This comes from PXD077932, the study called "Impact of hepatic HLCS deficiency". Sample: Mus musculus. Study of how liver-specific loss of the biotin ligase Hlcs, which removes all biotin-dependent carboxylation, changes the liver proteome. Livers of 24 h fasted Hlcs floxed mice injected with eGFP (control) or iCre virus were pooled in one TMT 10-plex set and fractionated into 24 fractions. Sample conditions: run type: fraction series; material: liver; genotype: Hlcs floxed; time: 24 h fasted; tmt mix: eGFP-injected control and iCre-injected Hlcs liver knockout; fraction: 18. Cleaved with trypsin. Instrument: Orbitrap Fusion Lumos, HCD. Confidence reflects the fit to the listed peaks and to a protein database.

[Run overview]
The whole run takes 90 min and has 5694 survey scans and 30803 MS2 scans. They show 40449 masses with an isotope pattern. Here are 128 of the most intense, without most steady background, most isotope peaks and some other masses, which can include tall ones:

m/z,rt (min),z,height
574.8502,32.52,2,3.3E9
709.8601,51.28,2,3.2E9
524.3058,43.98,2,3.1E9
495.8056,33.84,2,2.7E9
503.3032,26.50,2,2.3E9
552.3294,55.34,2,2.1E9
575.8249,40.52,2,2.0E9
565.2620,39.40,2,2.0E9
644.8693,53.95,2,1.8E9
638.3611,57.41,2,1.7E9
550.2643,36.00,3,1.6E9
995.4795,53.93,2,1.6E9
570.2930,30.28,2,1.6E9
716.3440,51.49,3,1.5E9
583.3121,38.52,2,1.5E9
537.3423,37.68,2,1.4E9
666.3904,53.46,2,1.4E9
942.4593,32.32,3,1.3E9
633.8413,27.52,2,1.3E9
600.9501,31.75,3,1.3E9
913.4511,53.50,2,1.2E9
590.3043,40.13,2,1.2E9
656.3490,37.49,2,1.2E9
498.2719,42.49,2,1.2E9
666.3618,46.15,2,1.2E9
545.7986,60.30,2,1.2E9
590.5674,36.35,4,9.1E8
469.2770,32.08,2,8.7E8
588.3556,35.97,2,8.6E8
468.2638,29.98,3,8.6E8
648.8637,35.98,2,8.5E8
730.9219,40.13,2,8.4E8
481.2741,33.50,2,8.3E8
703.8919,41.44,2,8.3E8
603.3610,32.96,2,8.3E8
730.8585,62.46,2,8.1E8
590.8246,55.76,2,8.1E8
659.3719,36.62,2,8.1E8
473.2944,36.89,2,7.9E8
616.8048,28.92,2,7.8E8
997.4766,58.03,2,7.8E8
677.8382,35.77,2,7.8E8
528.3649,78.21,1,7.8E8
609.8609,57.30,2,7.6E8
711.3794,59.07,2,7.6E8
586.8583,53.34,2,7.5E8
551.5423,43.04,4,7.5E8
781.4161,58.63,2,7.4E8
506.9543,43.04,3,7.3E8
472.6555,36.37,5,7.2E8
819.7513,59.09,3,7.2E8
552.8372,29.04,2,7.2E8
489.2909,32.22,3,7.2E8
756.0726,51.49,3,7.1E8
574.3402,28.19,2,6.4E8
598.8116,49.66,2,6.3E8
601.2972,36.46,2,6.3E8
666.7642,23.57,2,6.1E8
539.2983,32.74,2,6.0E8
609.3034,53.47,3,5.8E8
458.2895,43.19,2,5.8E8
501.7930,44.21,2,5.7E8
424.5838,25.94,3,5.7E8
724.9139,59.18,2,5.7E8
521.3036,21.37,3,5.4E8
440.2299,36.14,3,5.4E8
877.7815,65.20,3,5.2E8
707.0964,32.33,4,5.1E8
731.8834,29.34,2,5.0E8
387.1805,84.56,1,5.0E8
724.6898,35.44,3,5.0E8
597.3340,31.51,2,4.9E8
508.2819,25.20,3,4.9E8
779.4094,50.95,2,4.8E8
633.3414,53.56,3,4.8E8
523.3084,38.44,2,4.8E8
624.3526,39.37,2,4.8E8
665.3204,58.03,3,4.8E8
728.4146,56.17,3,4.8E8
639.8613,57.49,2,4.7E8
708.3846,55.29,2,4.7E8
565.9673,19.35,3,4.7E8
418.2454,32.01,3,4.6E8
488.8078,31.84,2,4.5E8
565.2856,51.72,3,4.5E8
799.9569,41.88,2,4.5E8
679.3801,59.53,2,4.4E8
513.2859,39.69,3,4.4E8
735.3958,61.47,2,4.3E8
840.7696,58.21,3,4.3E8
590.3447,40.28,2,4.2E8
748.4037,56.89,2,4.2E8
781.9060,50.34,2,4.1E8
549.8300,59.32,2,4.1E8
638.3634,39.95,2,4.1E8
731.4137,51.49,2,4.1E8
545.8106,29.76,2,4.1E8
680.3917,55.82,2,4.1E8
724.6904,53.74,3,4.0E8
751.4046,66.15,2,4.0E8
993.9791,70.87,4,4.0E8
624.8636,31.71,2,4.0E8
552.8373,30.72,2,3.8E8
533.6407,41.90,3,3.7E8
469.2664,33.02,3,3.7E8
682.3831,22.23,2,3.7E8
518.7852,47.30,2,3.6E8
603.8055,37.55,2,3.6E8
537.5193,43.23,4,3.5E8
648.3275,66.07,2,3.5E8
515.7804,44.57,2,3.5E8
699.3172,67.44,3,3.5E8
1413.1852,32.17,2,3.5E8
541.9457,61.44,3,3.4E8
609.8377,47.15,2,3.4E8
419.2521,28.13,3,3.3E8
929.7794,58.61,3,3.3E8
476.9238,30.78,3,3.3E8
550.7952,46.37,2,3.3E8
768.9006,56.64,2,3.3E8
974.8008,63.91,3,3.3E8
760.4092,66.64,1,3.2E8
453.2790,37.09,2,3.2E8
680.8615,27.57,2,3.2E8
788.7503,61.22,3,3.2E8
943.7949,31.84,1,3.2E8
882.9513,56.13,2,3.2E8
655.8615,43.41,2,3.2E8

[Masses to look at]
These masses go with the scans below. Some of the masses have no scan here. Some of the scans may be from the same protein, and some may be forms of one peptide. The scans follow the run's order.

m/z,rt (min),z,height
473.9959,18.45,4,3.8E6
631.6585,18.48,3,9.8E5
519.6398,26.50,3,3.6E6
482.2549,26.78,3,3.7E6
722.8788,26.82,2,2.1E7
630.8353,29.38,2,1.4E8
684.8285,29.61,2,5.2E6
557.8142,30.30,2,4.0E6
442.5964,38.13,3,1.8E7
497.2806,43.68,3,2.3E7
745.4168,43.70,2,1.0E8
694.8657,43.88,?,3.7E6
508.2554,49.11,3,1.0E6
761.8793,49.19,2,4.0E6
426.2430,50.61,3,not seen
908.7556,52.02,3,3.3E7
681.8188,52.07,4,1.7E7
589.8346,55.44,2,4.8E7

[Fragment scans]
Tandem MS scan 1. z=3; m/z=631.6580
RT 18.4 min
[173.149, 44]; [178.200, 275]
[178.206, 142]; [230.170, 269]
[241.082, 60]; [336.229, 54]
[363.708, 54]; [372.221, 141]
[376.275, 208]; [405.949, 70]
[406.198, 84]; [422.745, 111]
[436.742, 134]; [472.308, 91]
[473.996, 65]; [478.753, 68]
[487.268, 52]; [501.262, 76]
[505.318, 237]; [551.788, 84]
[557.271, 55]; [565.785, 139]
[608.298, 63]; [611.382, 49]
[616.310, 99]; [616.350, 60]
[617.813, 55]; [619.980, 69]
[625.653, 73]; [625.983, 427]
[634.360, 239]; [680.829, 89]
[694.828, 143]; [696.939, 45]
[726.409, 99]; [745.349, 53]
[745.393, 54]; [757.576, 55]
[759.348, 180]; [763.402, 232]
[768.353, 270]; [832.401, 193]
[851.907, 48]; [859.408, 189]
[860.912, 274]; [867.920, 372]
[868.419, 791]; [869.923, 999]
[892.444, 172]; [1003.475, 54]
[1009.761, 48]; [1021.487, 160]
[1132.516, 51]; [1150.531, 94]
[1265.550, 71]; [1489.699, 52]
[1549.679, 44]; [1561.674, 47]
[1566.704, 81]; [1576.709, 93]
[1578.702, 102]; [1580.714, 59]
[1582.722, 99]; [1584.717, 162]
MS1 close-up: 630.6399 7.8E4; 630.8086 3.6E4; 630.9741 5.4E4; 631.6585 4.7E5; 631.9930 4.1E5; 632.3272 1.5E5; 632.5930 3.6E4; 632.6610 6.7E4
Peptide call: NK[+229.1629]RDEEEEEEK[+229.1629]
Confidence: 98%
Source protein: Calnexin (Canx, P35564)
Peak identities: 230.170 tag ion | 363.708 b4-17^2 | 372.221 b4^2 | 376.275 y1 | 436.742 b5^2 | 472.308 b2 | 501.262 b6^2 | 505.318 y2 | 557.271 b7-17^2 | 565.785 b7^2 | 611.382 b3-17 | 616.350 y3-18 | 625.653 prec-18^3 | 625.983 prec-17^3 | 634.360 y3 | 694.828 b9^2 | 726.409 b4-17 | 745.393 y4-18 | 759.348 b10^2 | 763.402 y4 | 892.444 y5 | 1003.475 y6-18 | 1021.487 y6 | 1132.516 y7-18 | 1150.531 y7 | 1265.550 y8

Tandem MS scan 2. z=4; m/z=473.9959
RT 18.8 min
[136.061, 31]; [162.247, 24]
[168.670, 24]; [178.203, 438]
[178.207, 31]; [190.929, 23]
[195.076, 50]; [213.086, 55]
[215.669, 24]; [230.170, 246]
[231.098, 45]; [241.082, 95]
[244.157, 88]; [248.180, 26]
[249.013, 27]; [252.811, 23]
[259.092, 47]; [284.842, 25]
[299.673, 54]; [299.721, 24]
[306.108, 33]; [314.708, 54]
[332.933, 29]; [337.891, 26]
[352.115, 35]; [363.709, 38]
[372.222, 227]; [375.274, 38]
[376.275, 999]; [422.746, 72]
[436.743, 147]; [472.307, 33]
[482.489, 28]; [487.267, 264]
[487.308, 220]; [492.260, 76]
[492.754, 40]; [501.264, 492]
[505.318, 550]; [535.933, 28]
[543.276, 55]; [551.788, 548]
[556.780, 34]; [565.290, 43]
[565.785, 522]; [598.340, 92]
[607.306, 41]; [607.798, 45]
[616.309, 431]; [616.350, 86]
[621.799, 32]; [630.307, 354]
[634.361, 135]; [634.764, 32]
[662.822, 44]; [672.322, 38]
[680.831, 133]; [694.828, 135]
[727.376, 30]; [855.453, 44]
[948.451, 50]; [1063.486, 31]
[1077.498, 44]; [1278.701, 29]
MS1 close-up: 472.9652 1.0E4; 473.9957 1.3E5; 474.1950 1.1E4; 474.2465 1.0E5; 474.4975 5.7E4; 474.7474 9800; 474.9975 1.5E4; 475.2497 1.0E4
Same neutral mass as scan 1, at another charge and at about the same time. Shared peaks include that scan's b4^2, b5^2, b6^2, b7^2, b9^2, y1, y2 and y3.
Peptide call: NK[+229.1629]RDEEEEEEK[+229.1629]
Confidence: 99%
Source protein: Calnexin (Canx, P35564)
Peak identities: 230.170 tag ion | 231.098 int EE-28 | 241.082 int EE-18 | 244.157 y2-18^2 | 259.092 int EE | 314.708 b3^2 | 363.709 b4-17^2 | 372.222 b4^2 | 376.275 y1 | 436.743 b5^2 | 472.307 b2 | 487.308 y2-18 | 492.260 b6-18^2 | 492.754 b6-17^2 | 501.264 b6^2 | 505.318 y2 | 556.780 b7-18^2 | 565.785 b7^2 | 616.350 y3-18 | 621.799 b8-17^2 | 630.307 b8^2 | 634.361 y3 | 694.828 b9^2 | 855.453 b5-17

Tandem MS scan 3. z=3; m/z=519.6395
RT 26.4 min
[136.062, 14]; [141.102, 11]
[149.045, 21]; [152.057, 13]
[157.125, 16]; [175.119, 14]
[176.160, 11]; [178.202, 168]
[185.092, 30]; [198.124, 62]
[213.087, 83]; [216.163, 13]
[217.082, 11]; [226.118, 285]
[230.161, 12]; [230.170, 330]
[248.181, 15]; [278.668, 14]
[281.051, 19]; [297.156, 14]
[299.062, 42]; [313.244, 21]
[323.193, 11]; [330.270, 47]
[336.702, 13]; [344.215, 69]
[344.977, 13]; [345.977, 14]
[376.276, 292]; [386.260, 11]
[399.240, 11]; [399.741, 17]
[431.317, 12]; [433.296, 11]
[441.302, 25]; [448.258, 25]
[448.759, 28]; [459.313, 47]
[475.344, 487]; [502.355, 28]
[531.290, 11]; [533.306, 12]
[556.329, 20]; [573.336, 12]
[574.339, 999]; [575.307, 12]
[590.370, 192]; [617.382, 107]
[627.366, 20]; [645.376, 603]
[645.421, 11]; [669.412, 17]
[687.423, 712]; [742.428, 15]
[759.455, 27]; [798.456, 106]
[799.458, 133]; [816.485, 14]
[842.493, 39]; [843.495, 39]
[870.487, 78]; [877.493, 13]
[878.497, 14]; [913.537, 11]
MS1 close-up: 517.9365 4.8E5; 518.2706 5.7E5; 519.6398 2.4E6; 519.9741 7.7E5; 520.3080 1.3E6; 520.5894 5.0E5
Peptide call: K[+229.1629]TDAPQPDVK[+229.1629]
Confidence: 90%
Other contenders: [+229.1629]-KTDAPQPDVK[+229.1629] (10%)
Source protein: Calnexin (Canx, P35564)
Peak identities (best match): 185.092 int PD-28 | 198.124 int PQ-28 | 213.087 int PD | 217.082 int TD | 226.118 int PQ | 230.161 b2^2 | 230.170 tag ion | 278.668 b3-18^2 | 297.156 int APQ | 323.193 b4^2 | 330.270 a1 | 344.215 y4^2 | 376.276 y1 | 399.240 y5-18^2 | 431.317 a2 | 441.302 b2-18 | 448.258 y6-17^2 | 448.759 y6-17^2 isotope | 459.313 b2 | 475.344 y2 | 556.329 b3-18 | 574.339 b3 | 590.370 y3 | 617.382 a4 | 627.366 b4-18 | 645.376 b4 | 669.412 y4-18 | 687.423 y4 | 742.428 b5 | 798.456 y5-17 | 842.493 a6 | 843.495 a6 isotope | 870.487 b6

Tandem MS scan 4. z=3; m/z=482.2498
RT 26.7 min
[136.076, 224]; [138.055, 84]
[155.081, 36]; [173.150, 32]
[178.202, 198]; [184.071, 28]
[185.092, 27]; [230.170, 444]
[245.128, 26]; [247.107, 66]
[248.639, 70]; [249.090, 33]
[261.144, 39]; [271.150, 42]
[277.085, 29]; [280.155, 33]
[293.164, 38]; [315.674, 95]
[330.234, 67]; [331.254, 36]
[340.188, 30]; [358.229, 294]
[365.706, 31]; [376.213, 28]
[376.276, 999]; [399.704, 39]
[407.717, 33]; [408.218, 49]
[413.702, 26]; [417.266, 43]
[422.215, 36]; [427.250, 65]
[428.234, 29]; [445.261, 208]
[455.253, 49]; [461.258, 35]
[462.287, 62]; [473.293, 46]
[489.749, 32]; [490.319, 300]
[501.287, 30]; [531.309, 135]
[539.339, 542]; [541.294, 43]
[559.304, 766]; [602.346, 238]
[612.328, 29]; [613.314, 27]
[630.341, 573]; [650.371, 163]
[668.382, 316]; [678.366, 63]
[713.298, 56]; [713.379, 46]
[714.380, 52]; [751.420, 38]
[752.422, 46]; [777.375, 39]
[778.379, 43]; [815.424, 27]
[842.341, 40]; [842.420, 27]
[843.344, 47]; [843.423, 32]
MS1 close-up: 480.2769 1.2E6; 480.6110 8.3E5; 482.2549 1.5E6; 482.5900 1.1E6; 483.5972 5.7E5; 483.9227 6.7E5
Peptide call: [+229.1629]-QSNAM[+15.9949]EYK[+229.1629]
Confidence: 90%
Source protein: Calnexin (Canx, P35564)
Peak identities: 136.076 imm. Y | 230.170 tag ion | 249.090 int M[+15.9949]E-28 | 277.085 int M[+15.9949]E | 330.234 a1 | 358.229 b1 | 376.276 y1 | 417.266 a2 | 427.250 b2-18 | 428.234 b2-17 | 445.261 b2 | 531.309 a3 | 539.339 y2 | 541.294 b3-18 | 559.304 b3 | 602.346 a4 | 612.328 b4-18 | 613.314 b4-17 | 630.341 b4 | 650.371 y3-18 | 668.382 y3 | 713.379 b5-64 | 751.420 y4-64 | 777.375 b5 | 815.424 y4 | 842.420 b6-64

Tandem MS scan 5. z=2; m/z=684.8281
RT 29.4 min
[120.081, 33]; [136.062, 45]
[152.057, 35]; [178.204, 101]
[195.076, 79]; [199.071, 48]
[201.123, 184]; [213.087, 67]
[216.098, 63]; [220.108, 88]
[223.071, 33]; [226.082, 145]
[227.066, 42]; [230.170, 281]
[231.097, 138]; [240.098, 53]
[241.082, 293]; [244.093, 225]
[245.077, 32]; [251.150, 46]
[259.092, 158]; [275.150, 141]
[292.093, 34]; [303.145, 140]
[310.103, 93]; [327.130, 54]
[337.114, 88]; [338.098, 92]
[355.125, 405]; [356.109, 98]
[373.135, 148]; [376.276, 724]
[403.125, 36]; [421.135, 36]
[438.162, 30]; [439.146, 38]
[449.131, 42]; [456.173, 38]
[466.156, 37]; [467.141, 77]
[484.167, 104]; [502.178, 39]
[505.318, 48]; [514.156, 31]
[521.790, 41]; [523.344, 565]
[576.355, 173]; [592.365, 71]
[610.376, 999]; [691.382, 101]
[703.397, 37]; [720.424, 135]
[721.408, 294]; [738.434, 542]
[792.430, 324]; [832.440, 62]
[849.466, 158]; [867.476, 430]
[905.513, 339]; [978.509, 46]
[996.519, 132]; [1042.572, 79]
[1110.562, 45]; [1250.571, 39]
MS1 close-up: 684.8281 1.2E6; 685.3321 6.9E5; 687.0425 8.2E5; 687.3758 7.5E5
Peptide call: EENEEQSFK[+229.1629]
Confidence: 99%
Source protein: Kinesin family member 13B (Kif13b, A0A286YCV9)
Peak identities: 120.081 imm. F | 216.098 int QS | 226.082 int EN-18 | 230.170 tag ion | 231.097 a2 | 241.082 b2-18 | 244.093 int EN | 259.092 b2 | 355.125 b3-18 | 356.109 b3-17 | 373.135 b3 | 376.276 y1 | 484.167 b4-18 | 502.178 b4 | 523.344 y2 | 592.365 y3-18 | 610.376 y3 | 720.424 y4-18 | 721.408 y4-17 | 738.434 y4 | 849.466 y5-18 | 867.476 y5 | 978.509 y6-18 | 996.519 y6 | 1110.562 y7

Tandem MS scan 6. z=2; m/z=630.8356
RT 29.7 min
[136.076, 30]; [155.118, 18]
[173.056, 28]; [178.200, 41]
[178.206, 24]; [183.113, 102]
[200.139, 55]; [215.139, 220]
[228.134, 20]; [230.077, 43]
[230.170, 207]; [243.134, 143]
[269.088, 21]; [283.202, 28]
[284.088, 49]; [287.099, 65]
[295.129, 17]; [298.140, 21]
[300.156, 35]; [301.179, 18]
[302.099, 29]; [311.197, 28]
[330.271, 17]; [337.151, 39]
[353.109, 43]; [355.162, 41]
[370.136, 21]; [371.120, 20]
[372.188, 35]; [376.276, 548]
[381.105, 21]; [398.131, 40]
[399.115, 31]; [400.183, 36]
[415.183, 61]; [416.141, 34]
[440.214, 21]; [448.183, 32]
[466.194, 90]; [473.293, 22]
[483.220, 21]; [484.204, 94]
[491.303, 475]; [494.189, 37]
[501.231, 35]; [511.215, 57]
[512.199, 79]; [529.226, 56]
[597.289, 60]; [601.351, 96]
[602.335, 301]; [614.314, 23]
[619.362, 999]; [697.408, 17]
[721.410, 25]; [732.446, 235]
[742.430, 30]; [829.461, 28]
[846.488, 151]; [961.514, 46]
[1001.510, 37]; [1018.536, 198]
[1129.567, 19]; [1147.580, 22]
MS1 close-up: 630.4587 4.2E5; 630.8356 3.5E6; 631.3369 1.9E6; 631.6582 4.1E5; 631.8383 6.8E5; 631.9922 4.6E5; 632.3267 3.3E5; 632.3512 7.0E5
Peptide call: LEGDNIQDK[+229.1629]
Confidence: 99%
Source protein: Staphylococcal nuclease domain-containing protein 1 (Snd1, Q78PY7)
Peak identities: 173.056 int GD | 200.139 int NI-28 | 215.139 a2 | 228.134 int NI | 230.077 int DN | 230.170 tag ion | 243.134 b2 | 284.088 int EGD-18 | 287.099 int GDN | 300.156 b3 | 302.099 int EGD | 376.276 y1 | 400.183 int GDNI | 415.183 b4 | 416.141 int EGDN | 473.293 y2-18 | 491.303 y2 | 501.231 a5 | 511.215 b5-18 | 512.199 b5-17 | 529.226 b5 | 601.351 y3-18 | 602.335 y3-17 | 619.362 y3 | 732.446 y4 | 829.461 y5-17 | 846.488 y5 | 961.514 y6 | 1001.510 y7-17 | 1018.536 y7 | 1129.567 y8-18 | 1147.580 y8

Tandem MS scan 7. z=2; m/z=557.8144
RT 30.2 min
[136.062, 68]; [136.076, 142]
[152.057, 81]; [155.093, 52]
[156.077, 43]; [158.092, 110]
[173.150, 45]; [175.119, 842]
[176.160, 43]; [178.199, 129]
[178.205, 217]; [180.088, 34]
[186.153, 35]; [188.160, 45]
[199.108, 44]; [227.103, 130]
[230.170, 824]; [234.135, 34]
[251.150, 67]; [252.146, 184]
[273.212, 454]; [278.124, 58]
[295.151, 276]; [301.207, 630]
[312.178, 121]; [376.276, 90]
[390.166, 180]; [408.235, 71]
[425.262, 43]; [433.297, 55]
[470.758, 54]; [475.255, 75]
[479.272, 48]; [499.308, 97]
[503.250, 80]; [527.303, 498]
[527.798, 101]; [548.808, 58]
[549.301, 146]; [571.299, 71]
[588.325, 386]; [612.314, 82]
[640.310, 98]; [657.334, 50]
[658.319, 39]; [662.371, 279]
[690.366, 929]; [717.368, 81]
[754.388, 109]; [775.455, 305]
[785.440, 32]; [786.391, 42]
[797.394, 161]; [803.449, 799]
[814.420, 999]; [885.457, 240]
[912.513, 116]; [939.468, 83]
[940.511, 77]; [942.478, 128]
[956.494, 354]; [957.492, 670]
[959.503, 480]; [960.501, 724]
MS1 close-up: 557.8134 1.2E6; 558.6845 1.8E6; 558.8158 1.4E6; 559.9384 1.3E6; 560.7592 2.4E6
Peptide call: [+229.1629]-APEYLHR
Confidence: 99%
Source protein: Ras GTPase-activating protein-binding protein 2 (G3bp2, P97379)
Peak identities: 136.076 imm. Y | 158.092 y1-17 | 175.119 y1 | 199.108 int PE-28 | 227.103 int PE | 230.170 tag ion | 251.150 int LH | 273.212 a1 | 295.151 y2-17 | 301.207 b1 | 312.178 y2 | 390.166 int PEY | 408.235 y3-17 | 425.262 y3 | 470.758 b6^2 | 499.308 a3 | 503.250 int PEYL | 527.303 b3 | 548.808 prec-18^2 | 549.301 prec-17^2 | 571.299 y4-17 | 588.325 y4 | 640.310 int PEYLH | 662.371 a4 | 690.366 b4 | 717.368 y5 | 775.455 a5 | 785.440 b5-18 | 797.394 y6-17 | 803.449 b5 | 814.420 y6 | 912.513 a6 | 940.511 b6

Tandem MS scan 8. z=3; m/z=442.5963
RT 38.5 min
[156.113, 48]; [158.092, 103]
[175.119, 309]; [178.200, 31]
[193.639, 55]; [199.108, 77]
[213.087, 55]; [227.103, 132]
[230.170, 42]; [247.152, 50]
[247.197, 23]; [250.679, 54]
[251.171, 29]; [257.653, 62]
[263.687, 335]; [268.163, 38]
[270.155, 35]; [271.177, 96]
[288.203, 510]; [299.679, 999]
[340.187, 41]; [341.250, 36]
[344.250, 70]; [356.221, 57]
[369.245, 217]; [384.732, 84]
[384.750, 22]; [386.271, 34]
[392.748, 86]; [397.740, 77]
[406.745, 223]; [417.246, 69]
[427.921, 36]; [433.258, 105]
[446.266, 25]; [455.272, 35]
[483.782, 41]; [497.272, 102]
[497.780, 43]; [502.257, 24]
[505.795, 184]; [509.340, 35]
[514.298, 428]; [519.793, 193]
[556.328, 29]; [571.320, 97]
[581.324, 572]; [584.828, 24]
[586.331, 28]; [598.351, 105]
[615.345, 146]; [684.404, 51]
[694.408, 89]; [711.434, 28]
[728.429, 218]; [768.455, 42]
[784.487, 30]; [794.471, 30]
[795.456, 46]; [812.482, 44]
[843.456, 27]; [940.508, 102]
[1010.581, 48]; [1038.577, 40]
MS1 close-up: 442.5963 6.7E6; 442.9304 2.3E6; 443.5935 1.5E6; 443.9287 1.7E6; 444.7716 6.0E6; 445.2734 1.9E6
Peptide call: [+229.1629]-RPDITPELR
Confidence: 99%
Source protein: Alpha-1-acid glycoprotein 2 (Orm2, P07361) (or a close relative)
Peak identities: 158.092 y1-17 | 175.119 y1 | 193.639 b1^2 | 199.108 int TP | 213.087 int PD | 227.103 int PE | 230.170 tag ion | 257.653 y4^2 | 271.177 y2-17 | 288.203 y2 | 299.679 b3^2 | 340.187 int PEL | 356.221 b4^2 | 386.271 b1 | 397.740 b5-18^2 | 406.745 b5^2 | 417.246 y3 | 446.266 b6-18^2 | 455.272 b6^2 | 497.272 y4-17 | 514.298 y4 | 519.793 b7^2 | 581.324 b3-17 | 598.351 b3 | 615.345 y5 | 694.408 b4-17 | 711.434 b4 | 728.429 y6 | 784.487 a5 | 794.471 b5-18 | 795.456 b5-17 | 812.482 b5 | 843.456 y7 | 940.508 y8 | 1010.581 a7 | 1038.577 b7

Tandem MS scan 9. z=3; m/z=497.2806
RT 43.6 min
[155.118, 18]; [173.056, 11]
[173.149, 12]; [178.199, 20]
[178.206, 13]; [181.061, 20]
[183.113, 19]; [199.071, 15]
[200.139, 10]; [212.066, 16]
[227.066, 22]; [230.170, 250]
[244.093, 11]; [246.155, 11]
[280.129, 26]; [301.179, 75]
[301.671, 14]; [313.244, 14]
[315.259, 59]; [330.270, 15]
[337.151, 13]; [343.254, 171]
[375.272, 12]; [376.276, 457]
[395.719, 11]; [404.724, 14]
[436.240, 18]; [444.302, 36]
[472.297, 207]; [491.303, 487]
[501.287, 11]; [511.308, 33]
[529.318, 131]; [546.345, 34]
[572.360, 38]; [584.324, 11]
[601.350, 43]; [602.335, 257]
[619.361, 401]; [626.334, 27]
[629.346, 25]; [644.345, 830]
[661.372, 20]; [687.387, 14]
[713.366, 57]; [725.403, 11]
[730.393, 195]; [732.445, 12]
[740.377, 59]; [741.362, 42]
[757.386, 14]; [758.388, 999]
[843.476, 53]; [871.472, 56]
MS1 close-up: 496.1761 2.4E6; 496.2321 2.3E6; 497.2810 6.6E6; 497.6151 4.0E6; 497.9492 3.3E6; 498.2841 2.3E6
Against scan 6, this peptide measures about 229.16 Da heavier. Recurring here: scan 6's y1, y2, y3 and y4. Moved by the same mass: scan 6's b2 to 472.297, b3 to 529.318, b4 to 644.345, b5 to 758.388.
Peptide call: [+229.1629]-LEGDNIQDK[+229.1629]
Confidence: 99%
Source protein: Staphylococcal nuclease domain-containing protein 1 (Snd1, Q78PY7)
Peak identities: 173.056 int GD | 230.170 tag ion | 244.093 int QD | 246.155 y2^2 | 301.179 y3-18^2 | 301.671 y3-17^2 | 315.259 a1 | 343.254 b1 | 376.276 y1 | 444.302 a2 | 472.297 b2 | 491.303 y2 | 511.308 b3-18 | 529.318 b3 | 601.350 y3-18 | 602.335 y3-17 | 619.361 y3 | 626.334 b4-18 | 644.345 b4 | 730.393 a5 | 732.445 y4 | 740.377 b5-18 | 741.362 b5-17 | 758.388 b5 | 843.476 a6 | 871.472 b6

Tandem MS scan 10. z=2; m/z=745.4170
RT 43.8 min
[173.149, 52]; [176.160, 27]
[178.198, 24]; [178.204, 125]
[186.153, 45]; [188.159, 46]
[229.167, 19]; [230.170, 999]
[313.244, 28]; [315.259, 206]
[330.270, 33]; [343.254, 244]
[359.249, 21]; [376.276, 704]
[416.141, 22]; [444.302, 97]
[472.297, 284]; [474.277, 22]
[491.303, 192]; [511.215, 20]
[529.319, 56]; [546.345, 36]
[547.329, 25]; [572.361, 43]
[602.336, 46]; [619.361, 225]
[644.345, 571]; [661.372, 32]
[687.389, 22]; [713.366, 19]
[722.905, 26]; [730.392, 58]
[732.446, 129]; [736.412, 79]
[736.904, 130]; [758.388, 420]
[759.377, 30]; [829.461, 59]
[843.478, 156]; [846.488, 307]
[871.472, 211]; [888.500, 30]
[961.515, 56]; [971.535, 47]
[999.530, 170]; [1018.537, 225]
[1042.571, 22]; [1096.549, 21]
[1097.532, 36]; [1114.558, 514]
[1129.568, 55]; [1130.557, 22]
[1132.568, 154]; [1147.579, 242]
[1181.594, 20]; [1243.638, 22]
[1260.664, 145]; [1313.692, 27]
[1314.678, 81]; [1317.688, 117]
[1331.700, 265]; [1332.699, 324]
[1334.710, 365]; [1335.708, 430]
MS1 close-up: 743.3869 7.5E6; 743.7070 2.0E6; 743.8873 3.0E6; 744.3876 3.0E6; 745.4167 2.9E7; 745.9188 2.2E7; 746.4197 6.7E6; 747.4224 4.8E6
The same neutral mass as scan 9, in a different charge state and at about the same time. Recurring here: scan 9's b3, b4, b5, b6, y1, y2, y3 and y4.
Peptide call: [+229.1629]-LEGDNIQDK[+229.1629]
Confidence: 99%
Source protein: Staphylococcal nuclease domain-containing protein 1 (Snd1, Q78PY7)
Peak identities: 230.170 tag ion | 315.259 a1 | 343.254 b1 | 359.249 y1-17 | 376.276 y1 | 416.141 int EGDN | 444.302 a2 | 472.297 b2 | 474.277 y2-17 | 491.303 y2 | 529.319 b3 | 602.336 y3-17 | 619.361 y3 | 644.345 b4 | 730.392 a5 | 732.446 y4 | 736.412 prec-18^2 | 736.904 prec-17^2 | 758.388 b5 | 829.461 y5-17 | 843.478 a6 | 846.488 y5 | 871.472 b6 | 961.515 y6 | 971.535 a7 | 999.530 b7 | 1018.537 y7 | 1096.549 b8-18 | 1097.532 b8-17 | 1114.558 b8 | 1129.568 y8-18 | 1130.557 y8-17 | 1147.579 y8

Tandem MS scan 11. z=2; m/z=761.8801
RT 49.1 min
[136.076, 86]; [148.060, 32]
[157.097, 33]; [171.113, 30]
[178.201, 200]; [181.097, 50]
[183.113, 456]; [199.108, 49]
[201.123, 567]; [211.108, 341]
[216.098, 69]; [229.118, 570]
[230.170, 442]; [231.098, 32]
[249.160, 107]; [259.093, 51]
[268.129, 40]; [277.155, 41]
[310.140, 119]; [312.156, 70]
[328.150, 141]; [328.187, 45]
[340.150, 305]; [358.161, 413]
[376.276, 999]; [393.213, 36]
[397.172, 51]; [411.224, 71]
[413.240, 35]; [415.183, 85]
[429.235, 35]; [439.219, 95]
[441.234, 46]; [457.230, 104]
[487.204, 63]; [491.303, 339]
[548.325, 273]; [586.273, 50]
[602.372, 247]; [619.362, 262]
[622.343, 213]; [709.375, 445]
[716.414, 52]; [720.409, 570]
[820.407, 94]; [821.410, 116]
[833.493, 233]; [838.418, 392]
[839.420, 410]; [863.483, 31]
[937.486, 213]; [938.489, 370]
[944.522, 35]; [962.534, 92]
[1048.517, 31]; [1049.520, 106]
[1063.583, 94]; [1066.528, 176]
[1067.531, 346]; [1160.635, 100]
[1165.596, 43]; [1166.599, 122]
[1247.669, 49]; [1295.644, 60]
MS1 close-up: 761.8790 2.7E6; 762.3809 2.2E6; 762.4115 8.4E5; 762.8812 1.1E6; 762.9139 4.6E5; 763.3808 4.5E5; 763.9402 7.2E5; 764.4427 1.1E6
Peptide call: EVEVEVESMDK[+229.1629]
Confidence: 99%
Source protein: Staphylococcal nuclease domain-containing protein 1 (Snd1, Q78PY7)
Peak identities: 201.123 a2 | 211.108 b2-18 | 229.118 b2 | 230.170 tag ion | 328.187 int VEV | 340.150 b3-18 | 358.161 b3 | 376.276 y1 | 429.235 a4 | 439.219 b4-18 | 457.230 b4 | 491.303 y2 | 586.273 b5 | 622.343 y3 | 709.375 y4 | 820.407 y5-18 | 838.418 y5 | 839.420 y5 isotope | 937.486 y6 | 1048.517 y7-18 | 1066.528 y7 | 1165.596 y8

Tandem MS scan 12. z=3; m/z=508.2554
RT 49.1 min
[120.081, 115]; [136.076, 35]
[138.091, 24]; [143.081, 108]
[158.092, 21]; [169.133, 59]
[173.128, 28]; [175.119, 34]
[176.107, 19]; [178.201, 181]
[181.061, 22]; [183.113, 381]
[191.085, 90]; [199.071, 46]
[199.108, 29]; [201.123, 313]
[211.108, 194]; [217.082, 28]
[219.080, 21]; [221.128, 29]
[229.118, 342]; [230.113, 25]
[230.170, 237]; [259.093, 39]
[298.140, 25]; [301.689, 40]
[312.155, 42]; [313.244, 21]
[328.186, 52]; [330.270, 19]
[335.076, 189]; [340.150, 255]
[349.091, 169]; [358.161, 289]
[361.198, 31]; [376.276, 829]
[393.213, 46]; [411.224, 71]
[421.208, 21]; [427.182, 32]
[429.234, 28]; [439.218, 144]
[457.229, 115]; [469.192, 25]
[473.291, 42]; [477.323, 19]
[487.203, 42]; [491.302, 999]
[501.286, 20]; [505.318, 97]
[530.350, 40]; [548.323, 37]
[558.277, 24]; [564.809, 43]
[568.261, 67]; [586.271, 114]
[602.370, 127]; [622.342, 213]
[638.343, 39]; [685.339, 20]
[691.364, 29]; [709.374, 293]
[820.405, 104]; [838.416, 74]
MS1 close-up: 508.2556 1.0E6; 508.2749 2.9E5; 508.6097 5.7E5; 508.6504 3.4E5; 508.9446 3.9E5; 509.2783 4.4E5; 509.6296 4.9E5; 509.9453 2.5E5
Same neutral mass as scan 11, at another charge and at about the same time. Recurring here: scan 11's b3, b4, b5, y1, y2, y3, y4 and y5.
Peptide call: EVEVEVESMDK[+229.1629]
Confidence: 99%
Source protein: Staphylococcal nuclease domain-containing protein 1 (Snd1, Q78PY7)
Peak identities: 191.085 int SM-28 | 199.071 int ES-18 | 201.123 a2 | 211.108 b2-18 | 217.082 int ES | 219.080 int SM | 229.118 b2 | 230.170 tag ion | 328.186 int VEV | 340.150 b3-18 | 358.161 b3 | 376.276 y1 | 429.234 a4 | 439.218 b4-18 | 457.229 b4 | 473.291 y2-18 | 491.302 y2 | 558.277 a5 | 568.261 b5-18 | 586.271 b5 | 622.342 y3 | 685.339 b6 | 691.364 y4-18 | 709.374 y4 | 820.405 y5-18 | 838.416 y5

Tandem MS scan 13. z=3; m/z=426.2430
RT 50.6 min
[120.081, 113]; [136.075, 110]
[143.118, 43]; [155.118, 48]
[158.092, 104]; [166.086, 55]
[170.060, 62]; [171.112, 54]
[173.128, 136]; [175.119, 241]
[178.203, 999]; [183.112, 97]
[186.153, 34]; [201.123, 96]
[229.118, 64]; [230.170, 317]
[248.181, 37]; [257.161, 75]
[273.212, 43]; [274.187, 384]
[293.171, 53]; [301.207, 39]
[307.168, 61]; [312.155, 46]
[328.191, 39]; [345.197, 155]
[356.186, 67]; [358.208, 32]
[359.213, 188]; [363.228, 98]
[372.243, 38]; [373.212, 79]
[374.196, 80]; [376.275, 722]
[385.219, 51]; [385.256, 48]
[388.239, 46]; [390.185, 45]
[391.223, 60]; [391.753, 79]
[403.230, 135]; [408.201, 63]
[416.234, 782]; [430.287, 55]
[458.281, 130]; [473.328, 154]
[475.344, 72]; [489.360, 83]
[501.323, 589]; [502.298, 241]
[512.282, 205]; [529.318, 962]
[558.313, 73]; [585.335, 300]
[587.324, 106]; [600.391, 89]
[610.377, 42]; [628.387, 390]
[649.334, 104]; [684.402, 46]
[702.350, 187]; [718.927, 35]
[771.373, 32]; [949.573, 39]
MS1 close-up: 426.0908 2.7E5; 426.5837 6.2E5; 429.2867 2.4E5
Peptide call: [+229.1629]-EGLVM[+15.9949]VEVR
Confidence: 99%
Source protein: Staphylococcal nuclease domain-containing protein 1 (Snd1, Q78PY7)
Peak identities: 143.118 int GL-28 | 158.092 y1-17 | 171.112 int GL | 175.119 y1 | 201.123 int VE-28 | 229.118 int VE | 230.170 tag ion | 257.161 y2-17 | 274.187 y2 | 359.213 b1 | 385.219 y3-18 | 388.239 a2 | 403.230 y3 | 416.234 b2 | 501.323 a3 | 502.298 y4 | 529.318 b3 | 585.335 y5-64 | 600.391 a4 | 610.377 b4-18 | 628.387 b4 | 649.334 y5 | 684.402 y6-64

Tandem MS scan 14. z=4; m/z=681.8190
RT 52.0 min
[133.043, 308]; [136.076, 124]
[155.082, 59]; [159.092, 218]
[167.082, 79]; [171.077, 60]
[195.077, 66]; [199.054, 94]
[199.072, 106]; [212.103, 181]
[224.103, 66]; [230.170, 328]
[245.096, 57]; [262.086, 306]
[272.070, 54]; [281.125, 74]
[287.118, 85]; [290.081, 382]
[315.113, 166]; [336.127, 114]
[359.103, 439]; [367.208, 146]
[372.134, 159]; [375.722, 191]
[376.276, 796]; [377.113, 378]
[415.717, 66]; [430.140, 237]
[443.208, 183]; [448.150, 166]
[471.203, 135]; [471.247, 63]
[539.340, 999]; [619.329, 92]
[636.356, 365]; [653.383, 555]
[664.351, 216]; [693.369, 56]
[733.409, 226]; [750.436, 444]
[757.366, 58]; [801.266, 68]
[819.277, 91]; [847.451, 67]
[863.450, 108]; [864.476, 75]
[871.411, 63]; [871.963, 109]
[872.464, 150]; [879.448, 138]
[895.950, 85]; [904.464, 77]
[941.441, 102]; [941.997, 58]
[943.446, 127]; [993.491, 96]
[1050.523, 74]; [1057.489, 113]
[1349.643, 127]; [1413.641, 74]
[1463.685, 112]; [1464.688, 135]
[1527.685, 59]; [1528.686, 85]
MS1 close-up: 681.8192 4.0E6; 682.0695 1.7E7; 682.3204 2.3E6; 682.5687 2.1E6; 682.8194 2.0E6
Peptide call: C[+57.0215]ESAPGC[+57.0215]GVWQRPM[+15.9949]IDNPNYK[+229.1629]
Confidence: 80%
Source protein: Calnexin (Canx, P35564), if the peptide is right
Peak identities: 133.043 a1 | 136.076 imm. Y | 155.082 int PG | 159.092 imm. W | 212.103 int NP | 230.170 tag ion | 245.096 int PM[+15.9949] | 262.086 a2 | 272.070 b2-18 | 290.081 b2 | 315.113 int PGC[+57.0215] | 359.103 b3-18 | 367.208 y4-17^2 | 372.134 int PGC[+57.0215]G | 375.722 y4^2 | 376.276 y1 | 377.113 b3 | 430.140 b4-18 | 448.150 b4 | 471.203 int PGC[+57.0215]GV | 471.247 int WQR | 539.340 y2 | 636.356 y3-17 | 653.383 y3 | 733.409 y4-17 | 750.436 y4 | 801.266 b8-18 | 819.277 b8 | 847.451 y5-17 | 864.476 y5

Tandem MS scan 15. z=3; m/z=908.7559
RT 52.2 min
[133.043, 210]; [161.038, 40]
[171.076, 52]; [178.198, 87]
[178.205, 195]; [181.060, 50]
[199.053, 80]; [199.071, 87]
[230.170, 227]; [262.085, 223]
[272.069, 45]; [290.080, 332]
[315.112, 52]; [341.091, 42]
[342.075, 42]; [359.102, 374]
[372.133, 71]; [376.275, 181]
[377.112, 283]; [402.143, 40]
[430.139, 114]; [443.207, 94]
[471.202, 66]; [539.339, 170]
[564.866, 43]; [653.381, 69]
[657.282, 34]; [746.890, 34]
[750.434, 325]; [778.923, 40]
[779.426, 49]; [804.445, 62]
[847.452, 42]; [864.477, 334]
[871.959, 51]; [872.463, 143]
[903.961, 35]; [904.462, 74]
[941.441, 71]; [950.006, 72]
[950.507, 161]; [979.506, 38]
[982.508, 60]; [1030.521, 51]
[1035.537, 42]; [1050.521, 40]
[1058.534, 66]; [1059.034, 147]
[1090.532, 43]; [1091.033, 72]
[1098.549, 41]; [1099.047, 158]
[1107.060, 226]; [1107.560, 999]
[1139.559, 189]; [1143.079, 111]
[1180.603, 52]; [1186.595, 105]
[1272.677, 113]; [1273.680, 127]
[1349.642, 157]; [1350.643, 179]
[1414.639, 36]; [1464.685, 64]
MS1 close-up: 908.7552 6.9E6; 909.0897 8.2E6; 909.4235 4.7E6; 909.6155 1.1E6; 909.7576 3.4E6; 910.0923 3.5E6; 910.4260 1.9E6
Peptide call: C[+57.0215]ESAPGC[+57.0215]GVWQRPM[+15.9949]IDNPNYK[+229.1629]
Confidence: 95%
Source protein: Calnexin (Canx, P35564)
Peak identities: 133.043 a1 | 230.170 tag ion | 262.085 a2 | 272.069 b2-18 | 290.080 b2 | 315.112 int PGC[+57.0215] | 359.102 b3-18 | 372.133 int PGC[+57.0215]G | 376.275 y1 | 377.112 b3 | 430.139 b4-18 | 471.202 int PGC[+57.0215]GV | 539.339 y2 | 653.381 y3 | 657.282 int PGC[+57.0215]GVW | 746.890 y10^2 | 750.434 y4 | 847.452 y5-17 | 864.477 y5 | 871.959 y12-64^2 | 903.961 y12^2 | 904.462 y12^2 isotope | 979.506 y6 | 1058.534 y16-64^2 | 1059.034 y16-64^2 isotope | 1090.532 y16^2 | 1091.033 y16^2 isotope | 1272.677 y9-64 | 1273.680 y9-64 isotope

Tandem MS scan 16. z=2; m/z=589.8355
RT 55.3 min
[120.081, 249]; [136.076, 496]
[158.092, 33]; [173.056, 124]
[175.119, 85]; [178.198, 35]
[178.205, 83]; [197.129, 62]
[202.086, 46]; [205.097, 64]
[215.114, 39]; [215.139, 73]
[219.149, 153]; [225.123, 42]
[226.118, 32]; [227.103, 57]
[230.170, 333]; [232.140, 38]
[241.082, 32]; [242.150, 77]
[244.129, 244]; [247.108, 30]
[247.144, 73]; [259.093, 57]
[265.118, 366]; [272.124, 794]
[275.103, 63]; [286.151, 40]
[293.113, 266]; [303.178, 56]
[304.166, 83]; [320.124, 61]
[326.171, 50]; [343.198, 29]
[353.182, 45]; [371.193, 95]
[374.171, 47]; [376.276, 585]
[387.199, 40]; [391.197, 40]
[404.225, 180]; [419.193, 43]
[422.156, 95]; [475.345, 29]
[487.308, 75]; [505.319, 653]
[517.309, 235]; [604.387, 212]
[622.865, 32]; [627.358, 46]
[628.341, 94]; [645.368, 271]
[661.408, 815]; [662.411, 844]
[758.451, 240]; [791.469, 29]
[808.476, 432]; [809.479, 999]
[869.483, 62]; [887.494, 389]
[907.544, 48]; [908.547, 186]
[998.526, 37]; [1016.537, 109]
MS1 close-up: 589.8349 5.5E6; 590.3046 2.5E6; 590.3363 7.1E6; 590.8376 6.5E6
Peptide call: DGVVFGVEK[+229.1629]
Confidence: 99%
Source protein: Proteasome subunit alpha type-3 (Psma3, O70435)
Peak identities: 120.081 imm. F | 173.056 b2 | 230.170 tag ion | 244.129 a3 | 272.124 b3 | 304.166 int VFG | 343.198 a4 | 353.182 b4-18 | 371.193 b4 | 376.276 y1 | 487.308 y2-18 | 505.319 y2 | 604.387 y3 | 661.408 y4 | 808.476 y5 | 907.544 y6

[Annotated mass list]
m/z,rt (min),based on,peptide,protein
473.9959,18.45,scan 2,NK[+229.1629]RDEEEEEEK[+229.1629],Canx
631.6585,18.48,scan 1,NK[+229.1629]RDEEEEEEK[+229.1629],Canx
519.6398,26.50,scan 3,K[+229.1629]TDAPQPDVK[+229.1629] (site uncertain),Canx
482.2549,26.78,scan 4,[+229.1629]-QSNAM[+15.9949]EYK[+229.1629],Canx
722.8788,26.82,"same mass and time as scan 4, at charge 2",[+229.1629]-QSNAM[+15.9949]EYK[+229.1629],Canx
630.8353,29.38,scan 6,LEGDNIQDK[+229.1629],Snd1
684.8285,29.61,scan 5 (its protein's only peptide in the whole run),EENEEQSFK[+229.1629],Kif13b (rests on one peptide)
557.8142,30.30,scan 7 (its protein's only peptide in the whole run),[+229.1629]-APEYLHR,G3bp2 (rests on one peptide)
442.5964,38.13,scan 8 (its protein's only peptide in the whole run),[+229.1629]-RPDITPELR,Orm2 (or a close relative) (rests on one peptide)
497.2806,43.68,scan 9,[+229.1629]-LEGDNIQDK[+229.1629],Snd1
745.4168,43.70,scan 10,[+229.1629]-LEGDNIQDK[+229.1629],Snd1
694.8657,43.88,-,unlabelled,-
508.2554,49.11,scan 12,EVEVEVESMDK[+229.1629],Snd1
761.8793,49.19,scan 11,EVEVEVESMDK[+229.1629],Snd1
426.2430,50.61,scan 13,[+229.1629]-EGLVM[+15.9949]VEVR,Snd1
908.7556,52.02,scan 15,C[+57.0215]ESAPGC[+57.0215]GVWQRPM[+15.9949]IDNPNYK[+229.1629],Canx
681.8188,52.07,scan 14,C[+57.0215]ESAPGC[+57.0215]GVWQRPM[+15.9949]IDNPNYK[+229.1629] (uncertain),"Canx, if the peptide is right"
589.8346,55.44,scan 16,DGVVFGVEK[+229.1629],Psma3

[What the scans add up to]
- Scans 1, 2, 3, 4 and 15: 4 peptides of Calnexin (Canx, P35564). These scans cover residues 361-381, 509-526 and 536-546 of its 591 residues. Scan 14 may belong here too.
- Scans 6, 9, 10, 11, 12 and 13: 3 peptides of Staphylococcal nuclease domain-containing protein 1 (Snd1, Q78PY7). These scans cover residues 378-386, 593-603 and 858-866 of its 910 residues.